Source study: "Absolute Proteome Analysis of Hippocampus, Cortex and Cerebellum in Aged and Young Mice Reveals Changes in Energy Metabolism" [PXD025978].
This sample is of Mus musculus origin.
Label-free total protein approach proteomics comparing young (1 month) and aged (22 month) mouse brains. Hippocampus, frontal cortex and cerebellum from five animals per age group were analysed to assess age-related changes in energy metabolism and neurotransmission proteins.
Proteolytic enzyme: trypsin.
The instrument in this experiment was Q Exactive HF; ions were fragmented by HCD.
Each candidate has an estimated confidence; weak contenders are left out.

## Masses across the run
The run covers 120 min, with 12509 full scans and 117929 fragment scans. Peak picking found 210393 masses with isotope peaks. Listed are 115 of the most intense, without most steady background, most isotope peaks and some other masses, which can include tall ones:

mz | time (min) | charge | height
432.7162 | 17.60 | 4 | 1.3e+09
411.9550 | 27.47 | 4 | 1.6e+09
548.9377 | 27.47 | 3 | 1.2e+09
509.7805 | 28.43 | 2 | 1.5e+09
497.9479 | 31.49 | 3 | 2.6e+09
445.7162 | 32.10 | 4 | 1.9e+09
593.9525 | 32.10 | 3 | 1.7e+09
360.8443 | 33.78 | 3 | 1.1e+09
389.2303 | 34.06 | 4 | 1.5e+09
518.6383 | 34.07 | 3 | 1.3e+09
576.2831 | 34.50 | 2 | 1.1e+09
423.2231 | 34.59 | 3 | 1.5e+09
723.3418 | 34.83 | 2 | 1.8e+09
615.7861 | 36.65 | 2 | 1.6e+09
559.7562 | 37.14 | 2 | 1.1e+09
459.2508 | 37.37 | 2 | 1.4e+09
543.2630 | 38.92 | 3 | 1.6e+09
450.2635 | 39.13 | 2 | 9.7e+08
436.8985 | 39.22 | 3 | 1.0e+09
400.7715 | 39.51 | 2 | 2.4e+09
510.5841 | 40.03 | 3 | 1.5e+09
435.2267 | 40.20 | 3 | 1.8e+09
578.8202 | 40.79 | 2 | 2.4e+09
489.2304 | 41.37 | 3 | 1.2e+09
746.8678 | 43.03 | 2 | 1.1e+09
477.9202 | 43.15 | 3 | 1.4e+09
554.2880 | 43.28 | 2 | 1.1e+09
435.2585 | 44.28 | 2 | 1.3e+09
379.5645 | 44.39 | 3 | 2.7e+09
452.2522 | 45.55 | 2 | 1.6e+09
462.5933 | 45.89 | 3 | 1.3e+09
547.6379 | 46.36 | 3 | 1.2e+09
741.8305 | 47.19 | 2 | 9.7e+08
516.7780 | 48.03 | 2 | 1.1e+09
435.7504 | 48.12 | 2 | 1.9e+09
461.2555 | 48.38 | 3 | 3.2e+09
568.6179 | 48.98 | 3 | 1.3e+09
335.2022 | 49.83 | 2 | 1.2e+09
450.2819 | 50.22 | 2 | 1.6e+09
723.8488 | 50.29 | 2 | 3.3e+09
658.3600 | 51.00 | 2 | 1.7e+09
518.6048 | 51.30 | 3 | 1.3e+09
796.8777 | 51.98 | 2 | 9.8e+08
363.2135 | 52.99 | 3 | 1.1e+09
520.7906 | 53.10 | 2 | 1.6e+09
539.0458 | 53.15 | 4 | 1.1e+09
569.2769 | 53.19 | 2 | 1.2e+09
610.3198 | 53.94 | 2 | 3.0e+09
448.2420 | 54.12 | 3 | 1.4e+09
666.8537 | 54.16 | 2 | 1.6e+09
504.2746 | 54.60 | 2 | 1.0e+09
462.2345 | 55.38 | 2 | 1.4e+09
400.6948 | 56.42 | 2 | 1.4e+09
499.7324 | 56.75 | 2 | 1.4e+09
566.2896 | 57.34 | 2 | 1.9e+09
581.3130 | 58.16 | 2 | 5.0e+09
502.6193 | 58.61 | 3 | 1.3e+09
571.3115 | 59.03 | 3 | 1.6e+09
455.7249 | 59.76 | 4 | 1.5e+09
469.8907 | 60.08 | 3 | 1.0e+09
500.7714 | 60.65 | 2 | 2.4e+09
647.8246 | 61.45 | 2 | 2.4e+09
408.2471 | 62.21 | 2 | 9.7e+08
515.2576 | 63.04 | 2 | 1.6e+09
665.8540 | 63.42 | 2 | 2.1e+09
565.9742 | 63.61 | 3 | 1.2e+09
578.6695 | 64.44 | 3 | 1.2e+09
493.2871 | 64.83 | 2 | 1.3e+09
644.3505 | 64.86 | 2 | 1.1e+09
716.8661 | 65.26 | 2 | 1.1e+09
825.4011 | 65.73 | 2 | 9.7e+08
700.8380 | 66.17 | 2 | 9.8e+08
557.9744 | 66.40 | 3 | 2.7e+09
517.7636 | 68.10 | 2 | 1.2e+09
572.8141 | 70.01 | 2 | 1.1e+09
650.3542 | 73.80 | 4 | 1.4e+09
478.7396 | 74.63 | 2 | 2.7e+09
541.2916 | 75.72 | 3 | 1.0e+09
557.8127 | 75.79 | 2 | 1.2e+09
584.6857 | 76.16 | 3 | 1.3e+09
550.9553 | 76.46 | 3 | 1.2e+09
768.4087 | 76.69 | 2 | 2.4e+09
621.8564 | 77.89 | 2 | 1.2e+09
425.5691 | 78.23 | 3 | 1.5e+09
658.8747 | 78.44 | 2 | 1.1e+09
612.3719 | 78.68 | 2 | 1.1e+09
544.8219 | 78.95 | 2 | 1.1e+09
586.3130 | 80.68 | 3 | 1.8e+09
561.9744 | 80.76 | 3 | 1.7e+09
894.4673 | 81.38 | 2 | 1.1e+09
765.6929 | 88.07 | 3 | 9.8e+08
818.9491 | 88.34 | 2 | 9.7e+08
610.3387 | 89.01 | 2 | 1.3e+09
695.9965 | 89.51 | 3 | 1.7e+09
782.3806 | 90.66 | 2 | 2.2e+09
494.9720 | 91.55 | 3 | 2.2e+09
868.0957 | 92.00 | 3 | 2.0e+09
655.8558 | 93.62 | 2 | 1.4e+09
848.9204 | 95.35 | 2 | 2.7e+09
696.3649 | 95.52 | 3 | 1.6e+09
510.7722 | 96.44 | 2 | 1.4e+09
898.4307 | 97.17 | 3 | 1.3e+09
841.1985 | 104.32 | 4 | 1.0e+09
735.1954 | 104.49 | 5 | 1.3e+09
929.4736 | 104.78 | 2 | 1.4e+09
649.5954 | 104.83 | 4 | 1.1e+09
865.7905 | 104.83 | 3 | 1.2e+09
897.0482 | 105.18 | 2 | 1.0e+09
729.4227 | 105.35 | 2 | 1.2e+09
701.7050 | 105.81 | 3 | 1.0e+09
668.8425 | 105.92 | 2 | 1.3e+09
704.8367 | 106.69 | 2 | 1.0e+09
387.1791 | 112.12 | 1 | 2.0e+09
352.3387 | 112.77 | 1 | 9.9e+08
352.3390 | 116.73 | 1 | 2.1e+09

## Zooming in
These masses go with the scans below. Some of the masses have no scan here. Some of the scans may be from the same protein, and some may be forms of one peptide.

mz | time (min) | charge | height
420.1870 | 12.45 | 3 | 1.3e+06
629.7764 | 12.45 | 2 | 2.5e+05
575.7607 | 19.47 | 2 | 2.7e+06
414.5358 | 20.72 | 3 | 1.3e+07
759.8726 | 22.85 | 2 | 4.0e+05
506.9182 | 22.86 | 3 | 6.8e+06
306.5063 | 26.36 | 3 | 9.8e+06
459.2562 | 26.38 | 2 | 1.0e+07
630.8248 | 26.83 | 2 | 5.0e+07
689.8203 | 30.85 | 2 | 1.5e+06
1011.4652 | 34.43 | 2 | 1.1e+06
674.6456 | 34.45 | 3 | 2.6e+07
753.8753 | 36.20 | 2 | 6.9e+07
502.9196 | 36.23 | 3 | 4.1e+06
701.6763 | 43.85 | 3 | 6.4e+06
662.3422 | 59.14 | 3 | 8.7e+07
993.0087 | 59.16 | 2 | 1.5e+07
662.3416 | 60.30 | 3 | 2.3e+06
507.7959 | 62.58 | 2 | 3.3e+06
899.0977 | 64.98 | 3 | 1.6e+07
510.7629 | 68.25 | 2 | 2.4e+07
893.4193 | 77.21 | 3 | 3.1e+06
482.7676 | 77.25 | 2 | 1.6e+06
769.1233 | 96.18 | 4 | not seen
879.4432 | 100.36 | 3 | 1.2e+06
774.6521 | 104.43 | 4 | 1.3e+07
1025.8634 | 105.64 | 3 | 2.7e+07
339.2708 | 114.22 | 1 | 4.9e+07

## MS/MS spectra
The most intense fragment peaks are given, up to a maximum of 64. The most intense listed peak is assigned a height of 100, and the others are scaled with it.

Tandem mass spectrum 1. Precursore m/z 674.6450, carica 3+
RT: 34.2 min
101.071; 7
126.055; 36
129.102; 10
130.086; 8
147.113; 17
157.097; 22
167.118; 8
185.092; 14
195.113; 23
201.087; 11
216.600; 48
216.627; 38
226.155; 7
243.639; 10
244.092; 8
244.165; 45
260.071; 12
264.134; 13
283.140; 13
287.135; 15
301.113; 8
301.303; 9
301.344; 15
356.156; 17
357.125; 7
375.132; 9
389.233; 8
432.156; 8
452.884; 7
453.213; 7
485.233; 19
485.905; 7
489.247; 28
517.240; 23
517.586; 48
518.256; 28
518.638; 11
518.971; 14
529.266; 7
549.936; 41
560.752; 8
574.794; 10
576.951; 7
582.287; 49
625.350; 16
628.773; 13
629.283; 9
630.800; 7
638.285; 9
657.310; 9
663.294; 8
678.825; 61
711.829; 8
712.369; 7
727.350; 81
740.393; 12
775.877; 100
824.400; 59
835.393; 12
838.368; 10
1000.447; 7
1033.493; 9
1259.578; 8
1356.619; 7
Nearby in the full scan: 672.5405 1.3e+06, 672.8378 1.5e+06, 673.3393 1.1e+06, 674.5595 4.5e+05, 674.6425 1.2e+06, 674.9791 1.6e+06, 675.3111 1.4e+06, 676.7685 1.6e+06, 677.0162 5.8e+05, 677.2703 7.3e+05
Top candidate: SCSPPPPPPEPTSEGRDSGK (confidence 0.90)
Protein: Breast carcinoma-amplified sequence 1 homolog (Bcas1, Q80YN3)
Annotation:
775.877,y15^2+
727.350,y14^2+
678.825,y13^2+
824.400,y16^2+
582.287,y17^3+
517.240,y10^2+
147.113,y1
835.393,y8
260.071,b3-H2O
129.102,y1-H2O
375.132,b4
1033.493,y10
1259.578,y12
130.086,y1-NH3
1356.619,y13
357.125,b4-H2O

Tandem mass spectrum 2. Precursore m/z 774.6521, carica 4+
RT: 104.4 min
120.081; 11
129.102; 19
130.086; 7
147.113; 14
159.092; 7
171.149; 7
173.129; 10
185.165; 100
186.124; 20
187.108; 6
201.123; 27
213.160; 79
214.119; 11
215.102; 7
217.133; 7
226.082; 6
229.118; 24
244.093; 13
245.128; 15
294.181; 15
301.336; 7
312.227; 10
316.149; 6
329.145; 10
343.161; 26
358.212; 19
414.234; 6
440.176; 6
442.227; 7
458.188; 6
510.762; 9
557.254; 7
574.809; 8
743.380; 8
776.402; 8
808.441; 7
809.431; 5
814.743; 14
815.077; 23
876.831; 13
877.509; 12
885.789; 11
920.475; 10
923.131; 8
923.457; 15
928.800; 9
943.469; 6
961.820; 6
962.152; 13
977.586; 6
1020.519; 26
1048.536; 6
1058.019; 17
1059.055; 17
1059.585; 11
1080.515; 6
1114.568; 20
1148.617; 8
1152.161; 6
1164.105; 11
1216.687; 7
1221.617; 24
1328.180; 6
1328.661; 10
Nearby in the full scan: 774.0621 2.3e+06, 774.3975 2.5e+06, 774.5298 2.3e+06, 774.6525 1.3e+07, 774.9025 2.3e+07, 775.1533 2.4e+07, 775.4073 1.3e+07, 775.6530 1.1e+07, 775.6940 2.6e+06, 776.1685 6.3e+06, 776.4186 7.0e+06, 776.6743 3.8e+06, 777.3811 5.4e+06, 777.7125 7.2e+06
Top candidate: LVVENVDVLTQMRTSFDKPDQMAALFK (confidence 0.99)
Protein: Nck-associated protein 1 (Nckap1, P28660)
Annotation:
185.165,a2
213.160,b2
201.123,int(VE-CO)
343.161,int(VEN)
1020.519,y9
229.118,int(VE)
1221.617,y21^2+
815.077,y21^3+ 13C
186.124,int(NV-CO)
1114.568,y19^2+
129.102,y1-H2O
1058.019,y18^2+
294.181,y2
923.457,y8
814.743,y21^3+
147.113,y1
244.093,int(EN)
962.152,y25^3+ 13C
120.081,immonium F
214.119,int(NV)
1164.105,y20^2+
885.789,y23^3+
312.227,b3
329.145,int(NVD)
928.800,y24^3+
510.762,y9^2+
574.809,y10^2+
743.380,y19^3+
776.402,y20^3+
1148.617,y10
808.441,y7
215.102,int(VD)
442.227,int(VVEN)
130.086,y1-NH3
1328.180,y23^2+
961.820,y25^3+
458.188,int(ENVD)
943.469,y16^2+
226.082,int(EN-H2O)
187.108,int(VD-CO)

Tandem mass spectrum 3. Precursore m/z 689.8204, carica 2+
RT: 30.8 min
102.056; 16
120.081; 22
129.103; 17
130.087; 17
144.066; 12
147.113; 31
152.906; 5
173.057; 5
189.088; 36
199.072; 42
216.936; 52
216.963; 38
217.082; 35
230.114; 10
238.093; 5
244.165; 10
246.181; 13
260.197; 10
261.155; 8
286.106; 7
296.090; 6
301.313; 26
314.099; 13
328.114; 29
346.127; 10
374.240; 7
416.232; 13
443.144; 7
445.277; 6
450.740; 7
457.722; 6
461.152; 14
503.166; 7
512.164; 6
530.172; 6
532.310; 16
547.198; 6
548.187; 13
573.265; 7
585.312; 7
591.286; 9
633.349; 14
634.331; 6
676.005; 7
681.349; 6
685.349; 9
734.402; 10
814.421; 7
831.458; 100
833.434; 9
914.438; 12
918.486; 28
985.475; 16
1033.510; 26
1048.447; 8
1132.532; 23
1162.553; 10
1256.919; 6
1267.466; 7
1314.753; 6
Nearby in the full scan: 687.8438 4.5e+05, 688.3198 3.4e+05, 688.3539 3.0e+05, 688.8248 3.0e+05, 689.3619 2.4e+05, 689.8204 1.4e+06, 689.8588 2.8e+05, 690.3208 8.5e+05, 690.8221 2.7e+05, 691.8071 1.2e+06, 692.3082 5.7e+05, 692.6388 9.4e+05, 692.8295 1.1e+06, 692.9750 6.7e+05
Top candidate: DTEN(+0.98)SPTTSANLK (confidence 0.99)
Protein: Breast carcinoma-amplified sequence 1 homolog (Bcas1, Q80YN3)
Annotation:
831.458,y8
199.072,b2-H2O
189.088,a2
217.082,b2
147.113,y1
328.114,b3-H2O
918.486,y9
1033.510,y10
129.103,y1-H2O
130.087,y1-NH3
102.056,immonium E
532.310,y5
461.152,b4
548.187,b5
416.232,y8^2+
346.127,b3
260.197,y2
734.402,y7
1162.553,y11
443.144,b4-H2O
450.740,y9-H2O^2+
573.265,y11-NH3^2+
374.240,y3
530.172,b5-H2O
445.277,y4

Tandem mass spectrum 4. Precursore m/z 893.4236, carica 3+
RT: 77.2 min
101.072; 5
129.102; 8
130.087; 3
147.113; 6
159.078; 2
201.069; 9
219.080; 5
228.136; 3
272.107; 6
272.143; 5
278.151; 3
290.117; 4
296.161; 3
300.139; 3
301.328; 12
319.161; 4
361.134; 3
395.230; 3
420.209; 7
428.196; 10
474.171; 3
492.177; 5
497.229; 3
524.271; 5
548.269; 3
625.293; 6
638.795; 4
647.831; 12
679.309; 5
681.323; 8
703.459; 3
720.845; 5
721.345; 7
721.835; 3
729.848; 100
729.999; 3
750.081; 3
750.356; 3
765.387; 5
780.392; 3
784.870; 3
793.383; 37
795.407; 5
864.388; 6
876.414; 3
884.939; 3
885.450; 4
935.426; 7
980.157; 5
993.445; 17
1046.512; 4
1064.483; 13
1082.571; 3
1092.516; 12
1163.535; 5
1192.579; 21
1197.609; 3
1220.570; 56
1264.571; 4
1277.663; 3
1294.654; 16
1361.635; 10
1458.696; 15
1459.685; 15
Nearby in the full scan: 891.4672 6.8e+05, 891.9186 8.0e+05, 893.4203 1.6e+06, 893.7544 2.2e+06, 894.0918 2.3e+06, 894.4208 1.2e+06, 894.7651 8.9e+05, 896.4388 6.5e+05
Top candidate: (-17.03)-QEVREPAPCVQPPTVEANAMQTGDK (confidence 0.99)
Protein: Breast carcinoma-amplified sequence 1 homolog (Bcas1, Q80YN3)
Annotation:
729.848,y14^2+
1220.570,b11
793.383,b7
1192.579,a11
993.445,b9
1458.696,y14
1092.516,b10
1361.635,y13
428.196,int(PCVQ)
201.069,int(PC)
129.102,y1-H2O
681.323,y13^2+
935.426,y9
420.209,y4
721.345,y14-H2O^2+ 13C
864.388,y8
147.113,y1
272.107,int(APC)
625.293,b5
679.309,y6
524.271,int(PPTVE)
101.072,immonium Q
765.387,a7
720.845,y14-H2O^2+
1163.535,y11
319.161,y3
1264.571,y12
228.136,int(VQ)
296.161,int(PPT)
278.151,int(PPT-H2O)
300.139,int(PCV)
548.269,y5
497.229,b9^2+
395.230,int(PPTV)
130.087,y1-NH3
784.870,y15-H2O^2+
159.078,int(TG)

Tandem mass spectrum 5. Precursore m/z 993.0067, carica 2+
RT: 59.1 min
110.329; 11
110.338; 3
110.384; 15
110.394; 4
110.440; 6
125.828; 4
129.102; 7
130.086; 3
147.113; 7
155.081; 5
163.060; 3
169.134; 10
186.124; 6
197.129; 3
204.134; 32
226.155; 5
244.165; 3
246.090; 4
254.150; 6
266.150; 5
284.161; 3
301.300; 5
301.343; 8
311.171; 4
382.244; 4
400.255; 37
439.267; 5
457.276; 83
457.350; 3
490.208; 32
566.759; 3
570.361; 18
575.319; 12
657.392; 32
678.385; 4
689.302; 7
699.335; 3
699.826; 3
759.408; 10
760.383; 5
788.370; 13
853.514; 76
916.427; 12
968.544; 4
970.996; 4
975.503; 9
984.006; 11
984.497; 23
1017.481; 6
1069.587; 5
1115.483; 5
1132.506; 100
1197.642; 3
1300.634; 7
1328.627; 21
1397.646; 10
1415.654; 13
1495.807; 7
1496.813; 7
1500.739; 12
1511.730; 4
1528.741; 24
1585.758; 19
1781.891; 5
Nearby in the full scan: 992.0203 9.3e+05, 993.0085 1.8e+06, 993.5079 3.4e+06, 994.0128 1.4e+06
Top candidate: RMSDAQVQTDPVSIGPVGK (confidence 0.99)
Protein: Breast carcinoma-amplified sequence 1 homolog (Bcas1, Q80YN3)
Annotation:
1132.506,b10
457.276,y5
853.514,y9
400.255,y4
657.392,y7
490.208,b4
204.134,y2
1528.741,b14
984.497,parent-NH3^2+
1328.627,b12
1585.758,b15
570.361,y6
788.370,b7
1415.654,b13
1500.739,a14
916.427,b8
984.006,parent-H2O^2+
1397.646,b13-H2O
169.134,int(PV-CO)
689.302,b6
129.102,y1-H2O
147.113,y1
1496.813,y15 13C
1495.807,y15
1300.634,a12
186.124,y2-H2O
1017.481,b9
254.150,int(GPV)
1781.891,b17
266.150,int(PVS-H2O)
1115.483,b10-NH3
155.081,int(GP)
1069.587,y11
311.171,int(GPVG)
968.544,y10
382.244,y4-H2O
284.161,int(PVS)
130.086,y1-NH3
197.129,int(PV)
566.759,b10^2+
699.826,b13-NH3^2+
1197.642,y12

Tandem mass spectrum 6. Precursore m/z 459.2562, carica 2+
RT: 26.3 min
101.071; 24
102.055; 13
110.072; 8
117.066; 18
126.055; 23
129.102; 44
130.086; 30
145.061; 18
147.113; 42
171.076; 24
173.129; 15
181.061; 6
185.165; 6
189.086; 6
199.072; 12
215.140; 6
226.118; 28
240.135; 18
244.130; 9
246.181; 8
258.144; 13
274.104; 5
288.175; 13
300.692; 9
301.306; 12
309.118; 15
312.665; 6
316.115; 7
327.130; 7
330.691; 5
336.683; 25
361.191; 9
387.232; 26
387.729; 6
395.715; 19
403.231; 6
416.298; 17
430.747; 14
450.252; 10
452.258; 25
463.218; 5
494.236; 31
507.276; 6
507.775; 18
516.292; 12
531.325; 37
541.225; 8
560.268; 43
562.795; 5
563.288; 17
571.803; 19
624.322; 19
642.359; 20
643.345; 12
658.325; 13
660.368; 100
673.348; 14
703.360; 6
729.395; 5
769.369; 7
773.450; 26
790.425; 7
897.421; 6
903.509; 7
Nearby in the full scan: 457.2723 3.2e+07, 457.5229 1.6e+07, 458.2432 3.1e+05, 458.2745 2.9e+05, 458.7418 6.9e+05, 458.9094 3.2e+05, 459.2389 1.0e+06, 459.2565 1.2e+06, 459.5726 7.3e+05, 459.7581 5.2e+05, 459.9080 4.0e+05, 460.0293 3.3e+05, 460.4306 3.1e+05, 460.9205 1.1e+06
Top candidate: GSIEDRLK (confidence 0.99)
Protein: Nck-associated protein 1 (Nckap1, P28660)
Annotation:
660.368,y5
129.102,y1-H2O
147.113,y1
531.325,y4
130.086,y1-NH3
773.450,y6
387.232,y6^2+
642.359,y5-H2O
240.135,b3-H2O
117.066,a2
145.061,b2
416.298,y3
430.747,y7^2+
258.144,b3
102.055,immonium E
643.345,y5-NH3
450.252,parent-H2O^2+
330.691,y5^2+

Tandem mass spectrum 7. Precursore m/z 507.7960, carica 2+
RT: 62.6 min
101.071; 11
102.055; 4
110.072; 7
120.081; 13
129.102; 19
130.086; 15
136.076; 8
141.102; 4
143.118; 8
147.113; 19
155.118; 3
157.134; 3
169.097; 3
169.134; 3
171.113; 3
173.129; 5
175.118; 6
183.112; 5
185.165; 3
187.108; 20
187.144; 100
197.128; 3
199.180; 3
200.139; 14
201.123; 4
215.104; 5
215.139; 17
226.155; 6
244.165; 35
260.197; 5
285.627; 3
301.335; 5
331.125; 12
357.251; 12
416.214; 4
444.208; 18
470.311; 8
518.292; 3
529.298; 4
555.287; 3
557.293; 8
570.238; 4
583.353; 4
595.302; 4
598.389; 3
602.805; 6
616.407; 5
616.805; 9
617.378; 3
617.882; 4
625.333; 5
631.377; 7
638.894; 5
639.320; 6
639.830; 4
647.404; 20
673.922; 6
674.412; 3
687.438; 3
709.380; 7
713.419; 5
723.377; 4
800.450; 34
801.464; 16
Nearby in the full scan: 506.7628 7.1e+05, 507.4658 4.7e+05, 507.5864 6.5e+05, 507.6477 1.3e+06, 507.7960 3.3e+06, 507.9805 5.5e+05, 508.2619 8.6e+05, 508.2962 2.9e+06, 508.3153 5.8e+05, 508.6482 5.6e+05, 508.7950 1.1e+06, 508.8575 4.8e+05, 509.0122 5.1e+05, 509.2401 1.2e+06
Top candidate: TLSDQLLPK (confidence 0.99)
Protein: Nck-associated protein 1 (Nckap1, P28660)
Annotation:
187.144,a2
244.165,y2
800.450,y7
129.102,y1-H2O
147.113,y1
444.208,int(LSDQ)
215.139,b2
130.086,y1-NH3
331.125,int(SDQ)
357.251,y3
101.071,immonium Q
226.155,y2-H2O
173.129,int(LS-CO)
713.419,y6
183.112,int(LS-H2O)
201.123,int(LS)
197.128,b2-H2O
598.389,y5

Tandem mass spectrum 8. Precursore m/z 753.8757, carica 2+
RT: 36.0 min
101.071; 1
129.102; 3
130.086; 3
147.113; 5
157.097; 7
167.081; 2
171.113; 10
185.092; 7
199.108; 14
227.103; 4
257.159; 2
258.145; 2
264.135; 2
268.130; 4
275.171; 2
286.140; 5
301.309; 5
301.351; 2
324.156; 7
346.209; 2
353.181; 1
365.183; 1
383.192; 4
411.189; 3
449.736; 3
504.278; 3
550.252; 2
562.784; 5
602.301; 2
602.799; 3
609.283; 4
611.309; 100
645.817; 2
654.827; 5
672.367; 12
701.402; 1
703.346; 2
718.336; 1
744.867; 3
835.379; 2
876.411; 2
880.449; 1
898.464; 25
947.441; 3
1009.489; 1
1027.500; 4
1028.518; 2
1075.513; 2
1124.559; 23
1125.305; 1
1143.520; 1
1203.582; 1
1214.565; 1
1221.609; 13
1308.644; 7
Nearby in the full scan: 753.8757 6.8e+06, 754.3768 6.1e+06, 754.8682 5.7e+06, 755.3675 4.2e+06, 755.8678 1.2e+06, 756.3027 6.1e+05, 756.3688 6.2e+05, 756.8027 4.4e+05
Top candidate: TPSPPEPEPAGTAQK (confidence 0.99)
Protein: Breast carcinoma-amplified sequence 1 homolog (Bcas1, Q80YN3)
Annotation:
611.309,y12^2+
898.464,y9
1124.559,y11
199.108,b2
1221.609,y12
672.367,y7
171.113,a2
185.092,int(PS)
157.097,int(PS-CO)
1308.644,y13
324.156,int(PPE)
147.113,y1
286.140,b3
654.827,y13^2+
562.784,y11^2+
609.283,b6
227.103,int(PE)
383.192,b4
268.130,b3-H2O
1027.500,y10
129.102,y1-H2O
411.189,int(SPPE)
602.799,y12-NH3^2+
744.867,parent-H2O^2+
449.736,y9^2+
504.278,y5
130.086,y1-NH3
258.145,a3
550.252,int(PPEPE)
346.209,y3
275.171,y2
602.301,y12-H2O^2+
835.379,b8
645.817,y13-H2O^2+
703.346,y14^2+
167.081,int(PS-H2O)
257.159,y2-H2O
880.449,y9-H2O
365.183,b4-H2O
1009.489,y10-H2O
101.071,immonium Q
1143.520,b12-H2O
1214.565,b13-H2O

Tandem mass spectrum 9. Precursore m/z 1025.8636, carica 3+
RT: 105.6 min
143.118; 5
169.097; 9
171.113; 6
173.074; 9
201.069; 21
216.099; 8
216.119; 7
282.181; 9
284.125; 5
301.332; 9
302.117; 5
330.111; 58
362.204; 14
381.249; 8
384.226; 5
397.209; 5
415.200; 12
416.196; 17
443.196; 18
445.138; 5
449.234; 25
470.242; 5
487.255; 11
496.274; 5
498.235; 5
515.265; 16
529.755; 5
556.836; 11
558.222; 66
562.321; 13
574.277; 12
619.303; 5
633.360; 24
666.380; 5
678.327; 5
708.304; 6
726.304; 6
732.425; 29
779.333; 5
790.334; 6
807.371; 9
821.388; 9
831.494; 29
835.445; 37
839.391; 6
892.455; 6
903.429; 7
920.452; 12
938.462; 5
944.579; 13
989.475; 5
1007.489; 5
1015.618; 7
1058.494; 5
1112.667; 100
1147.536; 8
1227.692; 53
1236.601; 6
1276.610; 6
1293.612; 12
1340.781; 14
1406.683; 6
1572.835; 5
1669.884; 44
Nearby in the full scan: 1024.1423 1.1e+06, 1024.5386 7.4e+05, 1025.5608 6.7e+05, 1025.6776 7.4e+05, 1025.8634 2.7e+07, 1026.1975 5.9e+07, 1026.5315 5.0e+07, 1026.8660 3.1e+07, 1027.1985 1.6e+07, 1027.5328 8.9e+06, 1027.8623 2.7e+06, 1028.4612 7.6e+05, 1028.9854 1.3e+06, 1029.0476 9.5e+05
Top candidate: VAMNVYELSSAAGLPCEIDPALVVALSSQK (confidence 0.99)
Protein: Nck-associated protein 1 (Nckap1, P28660)
Annotation:
1112.667,y11
558.222,int(PCEID)
330.111,int(PCE)
1227.692,y12
1669.884,y16
835.445,y16^2+
831.494,y8
732.425,y7
449.234,y4
633.360,y6
201.069,int(PC)
443.196,int(LPCE)
416.196,b4
515.265,b5
362.204,y3
1340.781,y13
562.321,y5
944.579,y9
1293.612,b13
920.452,b8
556.836,y11^2+
807.371,b7
169.097,int(PA)
282.181,int(PAL)
173.074,int(PC-CO)
1147.536,b11-H2O
381.249,int(PALV)
216.099,int(SQ)
903.429,b8-NH3
216.119,y4-H2O^2+
1015.618,y10
171.113,b2
1406.683,b14
1236.601,b12
892.455,a8
284.125,int(DPA)
397.209,int(IDPA)
678.327,b6
498.235,b5-NH3
143.118,a2
1572.835,y15
989.475,b9-H2O
1007.489,b9

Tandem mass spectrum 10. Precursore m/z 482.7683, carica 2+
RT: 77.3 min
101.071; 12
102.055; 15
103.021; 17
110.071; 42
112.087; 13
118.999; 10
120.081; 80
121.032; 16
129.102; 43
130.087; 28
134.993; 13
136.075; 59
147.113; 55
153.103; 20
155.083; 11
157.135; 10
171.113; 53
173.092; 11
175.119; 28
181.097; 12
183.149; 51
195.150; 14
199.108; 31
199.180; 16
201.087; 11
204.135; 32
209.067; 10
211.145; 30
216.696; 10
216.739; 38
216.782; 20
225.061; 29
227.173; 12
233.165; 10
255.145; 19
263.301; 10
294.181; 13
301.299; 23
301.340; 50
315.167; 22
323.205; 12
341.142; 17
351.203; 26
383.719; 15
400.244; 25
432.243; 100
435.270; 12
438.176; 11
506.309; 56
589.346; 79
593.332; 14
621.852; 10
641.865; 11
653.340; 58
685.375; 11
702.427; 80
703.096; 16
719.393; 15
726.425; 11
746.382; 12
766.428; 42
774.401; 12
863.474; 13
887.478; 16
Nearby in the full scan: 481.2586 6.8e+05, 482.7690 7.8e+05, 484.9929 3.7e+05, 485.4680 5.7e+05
Top candidate: TPLM(+15.99)AFLR (confidence 0.99)
Protein: Breast carcinoma-amplified sequence 1 homolog (Bcas1, Q80YN3)
Annotation:
432.243,y7^2+
702.427,y6-CH4SO
120.081,immonium F
589.346,y5-CH4SO
653.340,y5
506.309,y4
171.113,a2
766.428,y6
199.108,b2
175.119,y1
400.244,y7-CH4SO^2+
383.719,y6^2+
294.181,b3-H2O
863.474,y7
112.087,immonium R-NH3
435.270,y3
181.097,b2-H2O

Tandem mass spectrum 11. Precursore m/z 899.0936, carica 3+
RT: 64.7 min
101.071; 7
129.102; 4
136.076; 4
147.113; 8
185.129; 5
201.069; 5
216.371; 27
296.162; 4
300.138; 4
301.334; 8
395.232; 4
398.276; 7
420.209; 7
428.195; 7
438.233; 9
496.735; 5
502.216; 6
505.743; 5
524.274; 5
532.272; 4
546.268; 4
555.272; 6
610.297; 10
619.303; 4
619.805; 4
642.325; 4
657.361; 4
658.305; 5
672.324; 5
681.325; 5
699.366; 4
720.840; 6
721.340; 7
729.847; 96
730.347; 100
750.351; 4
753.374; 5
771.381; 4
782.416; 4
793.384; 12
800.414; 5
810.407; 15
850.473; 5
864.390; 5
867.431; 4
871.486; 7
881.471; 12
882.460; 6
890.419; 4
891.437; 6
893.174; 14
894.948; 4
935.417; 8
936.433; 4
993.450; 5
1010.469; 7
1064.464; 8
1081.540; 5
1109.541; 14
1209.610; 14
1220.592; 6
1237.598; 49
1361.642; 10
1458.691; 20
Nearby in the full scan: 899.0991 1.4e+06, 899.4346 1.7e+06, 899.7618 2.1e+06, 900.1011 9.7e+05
Relative to scan 4, the neutral mass is about 17.01 Da heavier. Shared peaks include scan 4's y1, y4, y8, y9, y13, y13^2+, y14 and y14^2+. Shifted by that mass, divided by the ion's charge: scan 4's b7 to 810.407, b9 to 1010.469, b9^2+ to 505.743, b10 to 1109.541, b11 to 1237.598.
Top candidate: QEVREPAPCVQPPTVEANAMQTGDK (confidence 0.90)
Protein: Breast carcinoma-amplified sequence 1 homolog (Bcas1, Q80YN3)
Annotation:
730.347,y14^2+ 13C
729.847,y14^2+
1237.598,b11
1458.691,y14
810.407,b7
1109.541,b10
1209.610,a11
793.384,b7-NH3
1361.642,y13
610.297,b11-H2O^2+
1064.464,y10
935.417,y9
147.113,y1
428.195,int(PCVQ)
101.071,a1
721.340,y14-NH3^2+
1010.469,b9
420.209,y4
555.272,b10^2+
1220.592,b11-NH3
720.840,y14-H2O^2+
201.069,int(PC)
993.450,b9-NH3
681.325,y13^2+
1081.540,a10
496.735,b9-H2O^2+
505.743,b9^2+
864.390,y8
524.274,int(PPTVE)
672.324,y13-H2O^2+
619.805,b11^2+ 13C
296.162,int(PPT)
300.138,int(PCV)
642.325,b5
782.416,a7
129.102,y1-H2O
546.268,b10-H2O^2+
750.351,y7
619.303,b11^2+

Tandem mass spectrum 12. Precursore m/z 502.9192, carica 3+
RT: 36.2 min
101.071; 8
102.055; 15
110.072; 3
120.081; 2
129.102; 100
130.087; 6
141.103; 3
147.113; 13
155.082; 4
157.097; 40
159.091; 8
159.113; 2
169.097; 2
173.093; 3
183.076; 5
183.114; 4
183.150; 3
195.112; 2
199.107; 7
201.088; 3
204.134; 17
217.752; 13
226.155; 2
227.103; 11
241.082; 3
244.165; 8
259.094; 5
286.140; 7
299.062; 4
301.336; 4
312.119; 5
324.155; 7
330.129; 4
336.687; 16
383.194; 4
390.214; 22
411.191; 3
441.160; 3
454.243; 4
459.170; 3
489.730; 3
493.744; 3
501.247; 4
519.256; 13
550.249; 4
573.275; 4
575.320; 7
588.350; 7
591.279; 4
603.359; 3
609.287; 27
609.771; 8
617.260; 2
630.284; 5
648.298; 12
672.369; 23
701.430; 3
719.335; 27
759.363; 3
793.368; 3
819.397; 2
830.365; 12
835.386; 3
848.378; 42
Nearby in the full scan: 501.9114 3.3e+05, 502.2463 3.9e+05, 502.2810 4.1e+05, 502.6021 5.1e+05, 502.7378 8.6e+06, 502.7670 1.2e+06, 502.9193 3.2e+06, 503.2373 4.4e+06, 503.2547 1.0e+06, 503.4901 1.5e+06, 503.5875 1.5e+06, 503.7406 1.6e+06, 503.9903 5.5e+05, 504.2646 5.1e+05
Same neutral mass as scan 8, in a different charge state and at about the same time. Shared peaks include scan 8's b2, b3, b4, b6, b8, y1 and y7.
Top candidate: TPSPPEPEPAGTAQK (confidence 0.99)
Protein: Breast carcinoma-amplified sequence 1 homolog (Bcas1, Q80YN3)
Annotation:
129.102,y1-H2O
609.287,b6
672.369,y7
336.687,y7^2+
102.055,immonium E
147.113,y1
101.071,immonium Q
575.320,y6
199.107,b2
286.140,b3
130.087,y1-NH3
591.279,b6-H2O
383.194,b4
835.386,b8
Likely interfering peptide: GVEAEEWGK, charge 2, m/z 502.74; its peaks: b2 157.097, y2 204.134, y3 390.214, y4 519.256, y5 648.298, y6 719.335, y7 848.378

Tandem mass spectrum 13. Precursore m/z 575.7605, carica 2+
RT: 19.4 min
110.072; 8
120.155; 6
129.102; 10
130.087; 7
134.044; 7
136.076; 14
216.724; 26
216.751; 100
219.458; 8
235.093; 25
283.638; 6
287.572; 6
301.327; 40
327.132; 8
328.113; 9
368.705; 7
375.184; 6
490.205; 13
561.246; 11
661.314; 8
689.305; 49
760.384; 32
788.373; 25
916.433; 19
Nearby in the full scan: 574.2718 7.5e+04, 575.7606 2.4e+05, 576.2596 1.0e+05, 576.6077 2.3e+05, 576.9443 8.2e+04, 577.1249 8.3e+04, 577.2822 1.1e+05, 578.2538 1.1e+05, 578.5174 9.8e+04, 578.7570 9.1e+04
Against scan 5, this peptide measures about 834.49 Da lighter. Shared peaks include that scan's b4, b6, b7 and b8. Shifted by that mass: that scan's y11 to 235.093 (y2 here), y15 to 661.314 (y6 here).
Top candidate: RMSDAQVQTD (confidence 0.99)
Protein: Breast carcinoma-amplified sequence 1 homolog (Bcas1, Q80YN3)
Annotation:
689.305,b6
788.373,b7
235.093,y2
916.433,b8
490.205,b4
561.246,b5
661.314,y6
134.044,y1
375.184,b3

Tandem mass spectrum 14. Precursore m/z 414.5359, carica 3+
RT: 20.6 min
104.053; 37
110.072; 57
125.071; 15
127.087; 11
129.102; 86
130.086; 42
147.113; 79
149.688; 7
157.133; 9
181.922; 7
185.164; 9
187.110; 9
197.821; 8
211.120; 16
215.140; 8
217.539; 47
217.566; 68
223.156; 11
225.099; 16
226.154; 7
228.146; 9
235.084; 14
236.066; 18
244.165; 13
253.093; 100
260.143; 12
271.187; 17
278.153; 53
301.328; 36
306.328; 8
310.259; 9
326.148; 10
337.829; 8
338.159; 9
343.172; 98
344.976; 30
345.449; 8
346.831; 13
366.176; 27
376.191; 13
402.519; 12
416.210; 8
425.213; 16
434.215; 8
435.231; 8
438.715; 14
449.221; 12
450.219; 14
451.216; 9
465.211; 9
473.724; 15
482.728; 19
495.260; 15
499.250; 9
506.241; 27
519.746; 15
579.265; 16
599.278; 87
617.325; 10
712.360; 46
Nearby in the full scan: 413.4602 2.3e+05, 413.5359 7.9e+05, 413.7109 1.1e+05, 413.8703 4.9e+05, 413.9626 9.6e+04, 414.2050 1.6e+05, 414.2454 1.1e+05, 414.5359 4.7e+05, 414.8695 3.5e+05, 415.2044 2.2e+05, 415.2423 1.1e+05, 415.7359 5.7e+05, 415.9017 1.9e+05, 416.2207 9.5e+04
Top candidate: DHIPRETDMK (confidence 0.99)
Protein: Nck-associated protein 1 (Nckap1, P28660)
Annotation:
253.093,b2
599.278,int(PRETD)
129.102,y1-H2O
147.113,y1
110.072,immonium H
278.153,y2
130.086,y1-NH3
104.053,immonium M
366.176,b3
482.728,b8^2+
425.213,b7^2+
225.099,a2
495.260,y8^2+
473.724,b8-H2O^2+
438.715,y7^2+
235.084,b2-H2O
260.143,y2-H2O
416.210,b7-H2O^2+

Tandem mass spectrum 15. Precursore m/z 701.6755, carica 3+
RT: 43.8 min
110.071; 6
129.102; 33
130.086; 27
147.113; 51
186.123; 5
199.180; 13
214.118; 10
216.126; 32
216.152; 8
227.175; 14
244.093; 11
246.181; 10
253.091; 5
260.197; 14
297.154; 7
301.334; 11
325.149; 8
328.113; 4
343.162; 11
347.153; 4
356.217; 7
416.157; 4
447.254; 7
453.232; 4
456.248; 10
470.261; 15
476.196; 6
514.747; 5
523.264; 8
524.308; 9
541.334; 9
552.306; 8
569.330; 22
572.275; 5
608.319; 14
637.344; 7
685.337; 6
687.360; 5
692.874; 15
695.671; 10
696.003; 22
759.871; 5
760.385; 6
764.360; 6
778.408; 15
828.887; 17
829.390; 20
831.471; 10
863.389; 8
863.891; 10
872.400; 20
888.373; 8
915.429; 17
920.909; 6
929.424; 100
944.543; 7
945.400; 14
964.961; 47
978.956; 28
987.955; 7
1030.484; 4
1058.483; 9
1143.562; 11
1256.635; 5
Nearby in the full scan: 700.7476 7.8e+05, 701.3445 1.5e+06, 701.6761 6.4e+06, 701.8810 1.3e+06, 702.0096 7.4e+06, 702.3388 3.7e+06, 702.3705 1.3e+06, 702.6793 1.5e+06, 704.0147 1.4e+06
Top candidate: (-17.03)-QMSVRSSEGIPRSEESNVK (confidence 0.99)
Protein: Breast carcinoma-amplified sequence 1 homolog (Bcas1, Q80YN3)
Annotation:
929.424,b17^2+
147.113,y1
129.102,y1-H2O
978.956,b18^2+
130.086,y1-NH3
696.003,parent-NH3^3+
829.390,b15^2+ 13C
872.400,b16^2+
828.887,b15^2+
608.319,y11^2+
945.400,b9
695.671,parent-H2O^3+
246.181,y2
214.118,int(NV)
863.891,b16-NH3^2+
1058.483,b10
863.389,b16-H2O^2+
888.373,b8
523.264,y9^2+
447.254,y4
764.360,b14^2+
920.909,b17-NH3^2+
759.871,y14^2+
514.747,y9-NH3^2+
186.123,int(NV-CO)

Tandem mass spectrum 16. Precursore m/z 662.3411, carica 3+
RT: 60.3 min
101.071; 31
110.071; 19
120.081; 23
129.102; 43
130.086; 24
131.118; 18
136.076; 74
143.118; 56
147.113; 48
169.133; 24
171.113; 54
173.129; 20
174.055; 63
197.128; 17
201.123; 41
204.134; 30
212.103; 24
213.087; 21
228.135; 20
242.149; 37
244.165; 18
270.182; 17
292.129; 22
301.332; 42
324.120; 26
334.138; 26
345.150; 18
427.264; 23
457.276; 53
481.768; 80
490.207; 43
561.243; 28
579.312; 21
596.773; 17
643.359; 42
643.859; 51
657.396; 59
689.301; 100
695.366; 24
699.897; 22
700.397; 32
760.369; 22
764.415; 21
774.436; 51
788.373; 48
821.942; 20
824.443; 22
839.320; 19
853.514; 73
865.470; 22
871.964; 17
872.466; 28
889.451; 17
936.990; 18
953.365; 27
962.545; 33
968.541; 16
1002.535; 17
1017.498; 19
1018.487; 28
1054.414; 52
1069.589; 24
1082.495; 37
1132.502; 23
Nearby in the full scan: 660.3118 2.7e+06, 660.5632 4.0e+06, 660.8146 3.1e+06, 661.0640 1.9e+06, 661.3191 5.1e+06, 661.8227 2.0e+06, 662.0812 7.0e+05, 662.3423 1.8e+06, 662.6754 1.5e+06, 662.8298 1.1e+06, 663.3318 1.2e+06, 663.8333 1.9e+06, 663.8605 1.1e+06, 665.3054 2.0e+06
The same neutral mass as scan 5, in a different charge state. The peaks in common include scan 5's b10, y1, y2, y5, y7, y9, y10 and y11.
Top candidate: RMSDAQVQTDPVSIGPVGK (confidence 0.99)
Protein: Breast carcinoma-amplified sequence 1 homolog (Bcas1, Q80YN3)
Annotation:
689.301,b6
853.514,y9
657.396,y7
457.276,y5
788.373,b7
147.113,y1
490.207,b4
129.102,y1-H2O
101.071,immonium Q
204.134,y2
561.243,b5
1069.589,y11
130.086,y1-NH3
427.264,y9^2+
1132.502,b10
345.150,b6^2+
968.541,y10

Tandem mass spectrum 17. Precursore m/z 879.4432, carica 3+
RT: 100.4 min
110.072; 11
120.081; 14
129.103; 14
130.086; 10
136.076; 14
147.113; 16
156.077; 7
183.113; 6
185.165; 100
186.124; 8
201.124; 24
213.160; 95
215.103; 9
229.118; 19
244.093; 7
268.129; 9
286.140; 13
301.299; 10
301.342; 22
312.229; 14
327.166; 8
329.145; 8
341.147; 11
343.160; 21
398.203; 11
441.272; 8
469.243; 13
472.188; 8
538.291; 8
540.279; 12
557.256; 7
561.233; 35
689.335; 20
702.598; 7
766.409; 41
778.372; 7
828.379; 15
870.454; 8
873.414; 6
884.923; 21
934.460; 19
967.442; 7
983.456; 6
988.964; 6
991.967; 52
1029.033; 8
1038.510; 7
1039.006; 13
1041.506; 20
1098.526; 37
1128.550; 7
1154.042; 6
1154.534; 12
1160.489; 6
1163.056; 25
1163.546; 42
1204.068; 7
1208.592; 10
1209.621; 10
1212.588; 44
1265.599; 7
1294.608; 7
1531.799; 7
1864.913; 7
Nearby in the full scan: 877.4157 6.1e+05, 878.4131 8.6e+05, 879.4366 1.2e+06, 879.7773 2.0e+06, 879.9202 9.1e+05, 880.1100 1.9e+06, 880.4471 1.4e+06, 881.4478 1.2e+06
Relative to scan 2, the neutral mass is about 459.27 Da lighter. Recurring here: scan 2's b2 and b3. Shifted by that mass, divided by the ion's charge: that scan's y9 to 561.233 (y5 here), y10 to 689.335 (y6 here), y18^2+ to 828.379 (y14^2+ here), y19^2+ to 884.923 (y15^2+ here), y20^2+ to 934.460 (y16^2+ here).
Top candidate: LVVENVDVLTQMRTSFDKPDQMA (confidence 0.99)
Protein: Nck-associated protein 1 (Nckap1, P28660)
Annotation:
185.165,a2
213.160,b2
991.967,y17^2+
1212.588,y21^2+
1098.526,y19^2+
561.233,y5
1163.056,y20^2+
201.124,int(VE-CO)
343.160,int(VEN)
884.923,y15^2+
1041.506,y18^2+
689.335,y6
934.460,y16^2+
229.118,int(VE)
828.379,y14^2+
312.229,b3
120.081,immonium F
469.243,int(KPDQ)
1154.534,y20-NH3^2+
341.147,int(PDQ)
215.103,int(VD)
472.188,int(PDQM)
329.145,int(NVD)
441.272,b4
538.291,b5-NH3
244.093,int(EN)
1204.068,y21-NH3^2+
983.456,y17-NH3^2+
1154.042,y20-H2O^2+

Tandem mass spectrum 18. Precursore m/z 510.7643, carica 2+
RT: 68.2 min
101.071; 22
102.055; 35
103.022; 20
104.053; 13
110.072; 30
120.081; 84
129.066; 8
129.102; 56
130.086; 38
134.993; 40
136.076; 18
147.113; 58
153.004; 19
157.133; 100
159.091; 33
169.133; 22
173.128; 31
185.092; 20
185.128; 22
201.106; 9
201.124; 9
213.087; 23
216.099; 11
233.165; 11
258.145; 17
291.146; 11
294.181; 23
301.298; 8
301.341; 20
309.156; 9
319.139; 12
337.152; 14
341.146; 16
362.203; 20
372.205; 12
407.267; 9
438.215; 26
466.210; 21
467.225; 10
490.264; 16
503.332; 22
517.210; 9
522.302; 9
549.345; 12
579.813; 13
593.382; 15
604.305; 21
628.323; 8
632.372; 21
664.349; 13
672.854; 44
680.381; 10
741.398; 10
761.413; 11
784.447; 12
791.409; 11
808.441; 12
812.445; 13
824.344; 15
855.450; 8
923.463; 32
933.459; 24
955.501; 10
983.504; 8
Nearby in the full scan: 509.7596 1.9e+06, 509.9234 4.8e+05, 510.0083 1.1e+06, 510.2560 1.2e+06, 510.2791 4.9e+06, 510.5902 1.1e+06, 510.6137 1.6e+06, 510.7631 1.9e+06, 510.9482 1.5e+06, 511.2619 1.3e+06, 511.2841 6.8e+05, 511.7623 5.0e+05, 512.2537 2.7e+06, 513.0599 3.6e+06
Relative to scan 2, the neutral mass is about 2075.07 Da lighter. The peaks in common include that scan's y1, y2, y7 and y8.
Top candidate: PDQMAALFK (confidence 0.99)
Protein: Nck-associated protein 1 (Nckap1, P28660)
Annotation:
120.081,immonium F
147.113,y1
129.102,y1-H2O
130.086,y1-NH3
923.463,y8
294.181,y2
213.087,b2
101.071,immonium Q
185.092,a2
341.146,b3
104.053,immonium M
549.345,y5
808.441,y7
791.409,y7-NH3
680.381,y6
407.267,y3

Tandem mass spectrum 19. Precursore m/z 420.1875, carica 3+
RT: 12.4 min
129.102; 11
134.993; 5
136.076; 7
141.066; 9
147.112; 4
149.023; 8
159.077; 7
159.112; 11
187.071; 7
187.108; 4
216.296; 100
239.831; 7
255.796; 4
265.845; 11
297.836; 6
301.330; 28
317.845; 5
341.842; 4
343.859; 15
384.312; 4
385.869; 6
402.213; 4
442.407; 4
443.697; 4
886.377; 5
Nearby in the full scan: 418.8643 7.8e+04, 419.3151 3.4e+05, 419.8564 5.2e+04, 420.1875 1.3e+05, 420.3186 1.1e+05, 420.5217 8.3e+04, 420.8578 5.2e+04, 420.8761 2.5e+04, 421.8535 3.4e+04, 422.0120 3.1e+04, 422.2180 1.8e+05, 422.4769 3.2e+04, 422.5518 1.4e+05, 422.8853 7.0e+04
Top candidate: ADSVCDGHAAGQK (confidence 0.90)
Protein: Breast carcinoma-amplified sequence 1 homolog (Bcas1, Q80YN3)
Annotation:
129.102,y1-H2O
159.077,a2
187.071,b2
886.377,y9
443.697,y9^2+
147.112,y1

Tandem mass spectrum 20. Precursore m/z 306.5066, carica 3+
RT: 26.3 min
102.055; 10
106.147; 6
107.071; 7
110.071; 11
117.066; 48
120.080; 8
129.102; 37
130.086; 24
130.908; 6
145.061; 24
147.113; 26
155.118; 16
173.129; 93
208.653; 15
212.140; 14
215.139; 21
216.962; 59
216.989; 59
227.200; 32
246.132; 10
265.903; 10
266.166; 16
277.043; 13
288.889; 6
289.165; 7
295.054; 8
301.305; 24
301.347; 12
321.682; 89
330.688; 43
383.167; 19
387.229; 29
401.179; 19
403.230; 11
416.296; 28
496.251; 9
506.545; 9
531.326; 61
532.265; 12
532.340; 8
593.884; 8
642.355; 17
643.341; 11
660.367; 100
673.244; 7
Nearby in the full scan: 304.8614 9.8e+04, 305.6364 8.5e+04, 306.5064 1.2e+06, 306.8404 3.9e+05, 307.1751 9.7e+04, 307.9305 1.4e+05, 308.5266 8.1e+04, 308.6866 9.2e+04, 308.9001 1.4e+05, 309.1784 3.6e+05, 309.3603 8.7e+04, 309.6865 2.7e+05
The same neutral mass as scan 6, in a different charge state and at about the same time. Shared peaks include that scan's b2, y1, y3, y4, y5, y5^2+ and y6^2+.
Top candidate: GSIEDRLK (confidence 0.99)
Protein: Nck-associated protein 1 (Nckap1, P28660)
Annotation:
660.367,y5
321.682,y5-H2O^2+
531.326,y4
117.066,a2
330.688,y5^2+
129.102,y1-H2O
387.229,y6^2+
416.296,y3
147.113,y1
130.086,y1-NH3
145.061,b2
401.179,int(EDR)
383.167,int(EDR-H2O)
642.355,y5-H2O
266.166,y4^2+
208.653,y3^2+
643.341,y5-NH3
102.055,immonium E

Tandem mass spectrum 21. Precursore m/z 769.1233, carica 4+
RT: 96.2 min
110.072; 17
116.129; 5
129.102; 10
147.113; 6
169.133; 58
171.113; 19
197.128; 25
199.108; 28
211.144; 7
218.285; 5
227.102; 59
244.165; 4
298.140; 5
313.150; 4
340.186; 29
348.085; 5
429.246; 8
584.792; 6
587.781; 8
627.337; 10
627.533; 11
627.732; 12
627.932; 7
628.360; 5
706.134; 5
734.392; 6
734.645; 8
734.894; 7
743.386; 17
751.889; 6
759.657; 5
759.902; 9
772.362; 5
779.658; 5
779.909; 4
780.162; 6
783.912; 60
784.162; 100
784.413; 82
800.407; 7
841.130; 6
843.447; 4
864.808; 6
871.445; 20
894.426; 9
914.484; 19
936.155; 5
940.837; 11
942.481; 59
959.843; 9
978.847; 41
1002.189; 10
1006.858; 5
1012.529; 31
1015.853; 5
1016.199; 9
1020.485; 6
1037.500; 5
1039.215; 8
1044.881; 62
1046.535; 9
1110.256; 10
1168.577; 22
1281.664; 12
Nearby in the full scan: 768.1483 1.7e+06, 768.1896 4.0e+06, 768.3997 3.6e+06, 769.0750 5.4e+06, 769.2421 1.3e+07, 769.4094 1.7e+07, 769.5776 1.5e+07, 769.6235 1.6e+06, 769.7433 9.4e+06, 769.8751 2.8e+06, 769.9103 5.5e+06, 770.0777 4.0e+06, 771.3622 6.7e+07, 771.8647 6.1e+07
Top candidate: not identified

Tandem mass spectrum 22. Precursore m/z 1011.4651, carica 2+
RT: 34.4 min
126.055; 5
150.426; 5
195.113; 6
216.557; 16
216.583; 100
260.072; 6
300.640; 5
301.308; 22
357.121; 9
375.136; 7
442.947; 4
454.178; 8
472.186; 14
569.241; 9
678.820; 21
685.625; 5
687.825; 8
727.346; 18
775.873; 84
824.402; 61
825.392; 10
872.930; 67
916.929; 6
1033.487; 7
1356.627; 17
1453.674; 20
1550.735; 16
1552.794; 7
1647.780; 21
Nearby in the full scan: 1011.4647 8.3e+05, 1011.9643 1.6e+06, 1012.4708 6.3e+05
The same neutral mass as scan 1, in a different charge state and at about the same time. The peaks in common include scan 1's b4, y10, y13, y13^2+, y14^2+, y15^2+ and y16^2+.
Top candidate: SCSPPPPPPEPTSEGRDSGK (confidence 0.90)
Protein: Breast carcinoma-amplified sequence 1 homolog (Bcas1, Q80YN3)
Annotation:
775.873,y15^2+
872.930,y17^2+
824.402,y16^2+
678.820,y13^2+
1647.780,y16
1453.674,y14
727.346,y14^2+
1356.627,y13
1550.735,y15
472.186,b5
569.241,b6
357.121,b4-H2O
454.178,b5-H2O
1033.487,y10
375.136,b4
195.113,int(PP)
260.072,b3-H2O

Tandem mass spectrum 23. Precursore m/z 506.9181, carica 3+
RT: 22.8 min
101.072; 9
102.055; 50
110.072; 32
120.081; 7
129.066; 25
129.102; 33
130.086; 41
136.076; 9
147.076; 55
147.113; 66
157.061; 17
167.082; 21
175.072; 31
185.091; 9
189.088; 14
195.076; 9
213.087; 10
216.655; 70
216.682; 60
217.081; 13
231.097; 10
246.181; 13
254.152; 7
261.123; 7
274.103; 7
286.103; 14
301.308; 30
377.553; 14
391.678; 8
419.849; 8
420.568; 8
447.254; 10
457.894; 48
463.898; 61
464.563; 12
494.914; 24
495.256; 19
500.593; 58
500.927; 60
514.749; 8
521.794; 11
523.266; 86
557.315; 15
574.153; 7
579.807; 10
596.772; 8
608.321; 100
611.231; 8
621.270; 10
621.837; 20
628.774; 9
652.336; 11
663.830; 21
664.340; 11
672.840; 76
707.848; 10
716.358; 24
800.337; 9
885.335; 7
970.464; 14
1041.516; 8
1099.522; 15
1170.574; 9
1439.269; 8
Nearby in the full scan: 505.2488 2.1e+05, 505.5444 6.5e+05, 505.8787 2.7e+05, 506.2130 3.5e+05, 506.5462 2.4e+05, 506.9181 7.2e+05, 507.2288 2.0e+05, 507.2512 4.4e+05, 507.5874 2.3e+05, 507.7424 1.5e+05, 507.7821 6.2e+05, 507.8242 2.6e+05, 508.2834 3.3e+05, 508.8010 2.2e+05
Relative to scan 15, the neutral mass is about 584.27 Da lighter. The peaks in common include that scan's y1, y2, y4, y9^2+ and y11^2+.
Top candidate: SSEGIPRSEESNVK (confidence 0.99)
Protein: Breast carcinoma-amplified sequence 1 homolog (Bcas1, Q80YN3)
Annotation:
608.321,y11^2+
523.266,y9^2+
672.840,y12^2+
147.113,y1
147.076,a2
102.055,immonium E
130.086,y1-NH3
129.102,y1-H2O
175.072,b2
716.358,y13^2+
663.830,y12-H2O^2+
157.061,b2-H2O
286.103,b3-H2O
246.181,y2
447.254,y4
707.848,y13-NH3^2+
579.807,y10^2+
628.774,b12-NH3^2+
514.749,y9-NH3^2+
274.103,int(SEG)

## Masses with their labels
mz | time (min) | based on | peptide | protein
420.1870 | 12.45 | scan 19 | ADSVCDGHAAGQK | Bcas1
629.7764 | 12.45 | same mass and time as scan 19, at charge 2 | ADSVCDGHAAGQK | Bcas1
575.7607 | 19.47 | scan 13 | RMSDAQVQTD | Bcas1
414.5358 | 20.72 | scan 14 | DHIPRETDMK | Nckap1
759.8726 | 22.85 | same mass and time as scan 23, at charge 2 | SSEGIPRSEESNVK | Bcas1
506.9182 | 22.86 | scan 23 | SSEGIPRSEESNVK | Bcas1
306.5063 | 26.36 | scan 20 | GSIEDRLK | Nckap1
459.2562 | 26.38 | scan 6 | GSIEDRLK | Nckap1
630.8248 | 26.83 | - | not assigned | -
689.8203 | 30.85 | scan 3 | DTEN(+0.98)SPTTSANLK | Bcas1
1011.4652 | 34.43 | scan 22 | SCSPPPPPPEPTSEGRDSGK | Bcas1
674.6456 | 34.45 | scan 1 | SCSPPPPPPEPTSEGRDSGK | Bcas1
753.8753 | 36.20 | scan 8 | TPSPPEPEPAGTAQK | Bcas1
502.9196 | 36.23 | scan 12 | TPSPPEPEPAGTAQK | Bcas1
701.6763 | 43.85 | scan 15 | (-17.03)-QMSVRSSEGIPRSEESNVK | Bcas1
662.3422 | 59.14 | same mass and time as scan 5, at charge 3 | RMSDAQVQTDPVSIGPVGK | Bcas1
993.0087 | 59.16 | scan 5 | RMSDAQVQTDPVSIGPVGK | Bcas1
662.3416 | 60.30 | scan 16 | RMSDAQVQTDPVSIGPVGK | Bcas1
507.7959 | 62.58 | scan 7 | TLSDQLLPK | Nckap1
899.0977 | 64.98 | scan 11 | QEVREPAPCVQPPTVEANAMQTGDK | Bcas1
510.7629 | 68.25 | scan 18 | PDQMAALFK | Nckap1
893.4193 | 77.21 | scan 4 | (-17.03)-QEVREPAPCVQPPTVEANAMQTGDK | Bcas1
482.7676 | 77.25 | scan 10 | TPLM(+15.99)AFLR | Bcas1
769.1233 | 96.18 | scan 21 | not assigned | -
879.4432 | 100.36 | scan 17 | LVVENVDVLTQMRTSFDKPDQMA | Nckap1
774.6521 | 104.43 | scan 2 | LVVENVDVLTQMRTSFDKPDQMAALFK | Nckap1
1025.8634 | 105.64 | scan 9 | VAMNVYELSSAAGLPCEIDPALVVALSSQK | Nckap1
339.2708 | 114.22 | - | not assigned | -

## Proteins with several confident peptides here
- Scans 1, 3, 4, 5, 8, 10, 11, 12, 13, 15, 16, 19, 22 and 23: 10 peptides of Breast carcinoma-amplified sequence 1 homolog (Bcas1, Q80YN3). These scans cover residues 314-326, 356-368, 388-407, 484-510, 523-537, 566-590 and 613-631 of its 633 residues.
- Scans 2, 6, 7, 9, 14, 17, 18 and 20: 7 peptides of Nck-associated protein 1 (Nckap1, P28660). These scans cover residues 623-631, 869-895, 944-983 and 1049-1056 of its 1128 residues.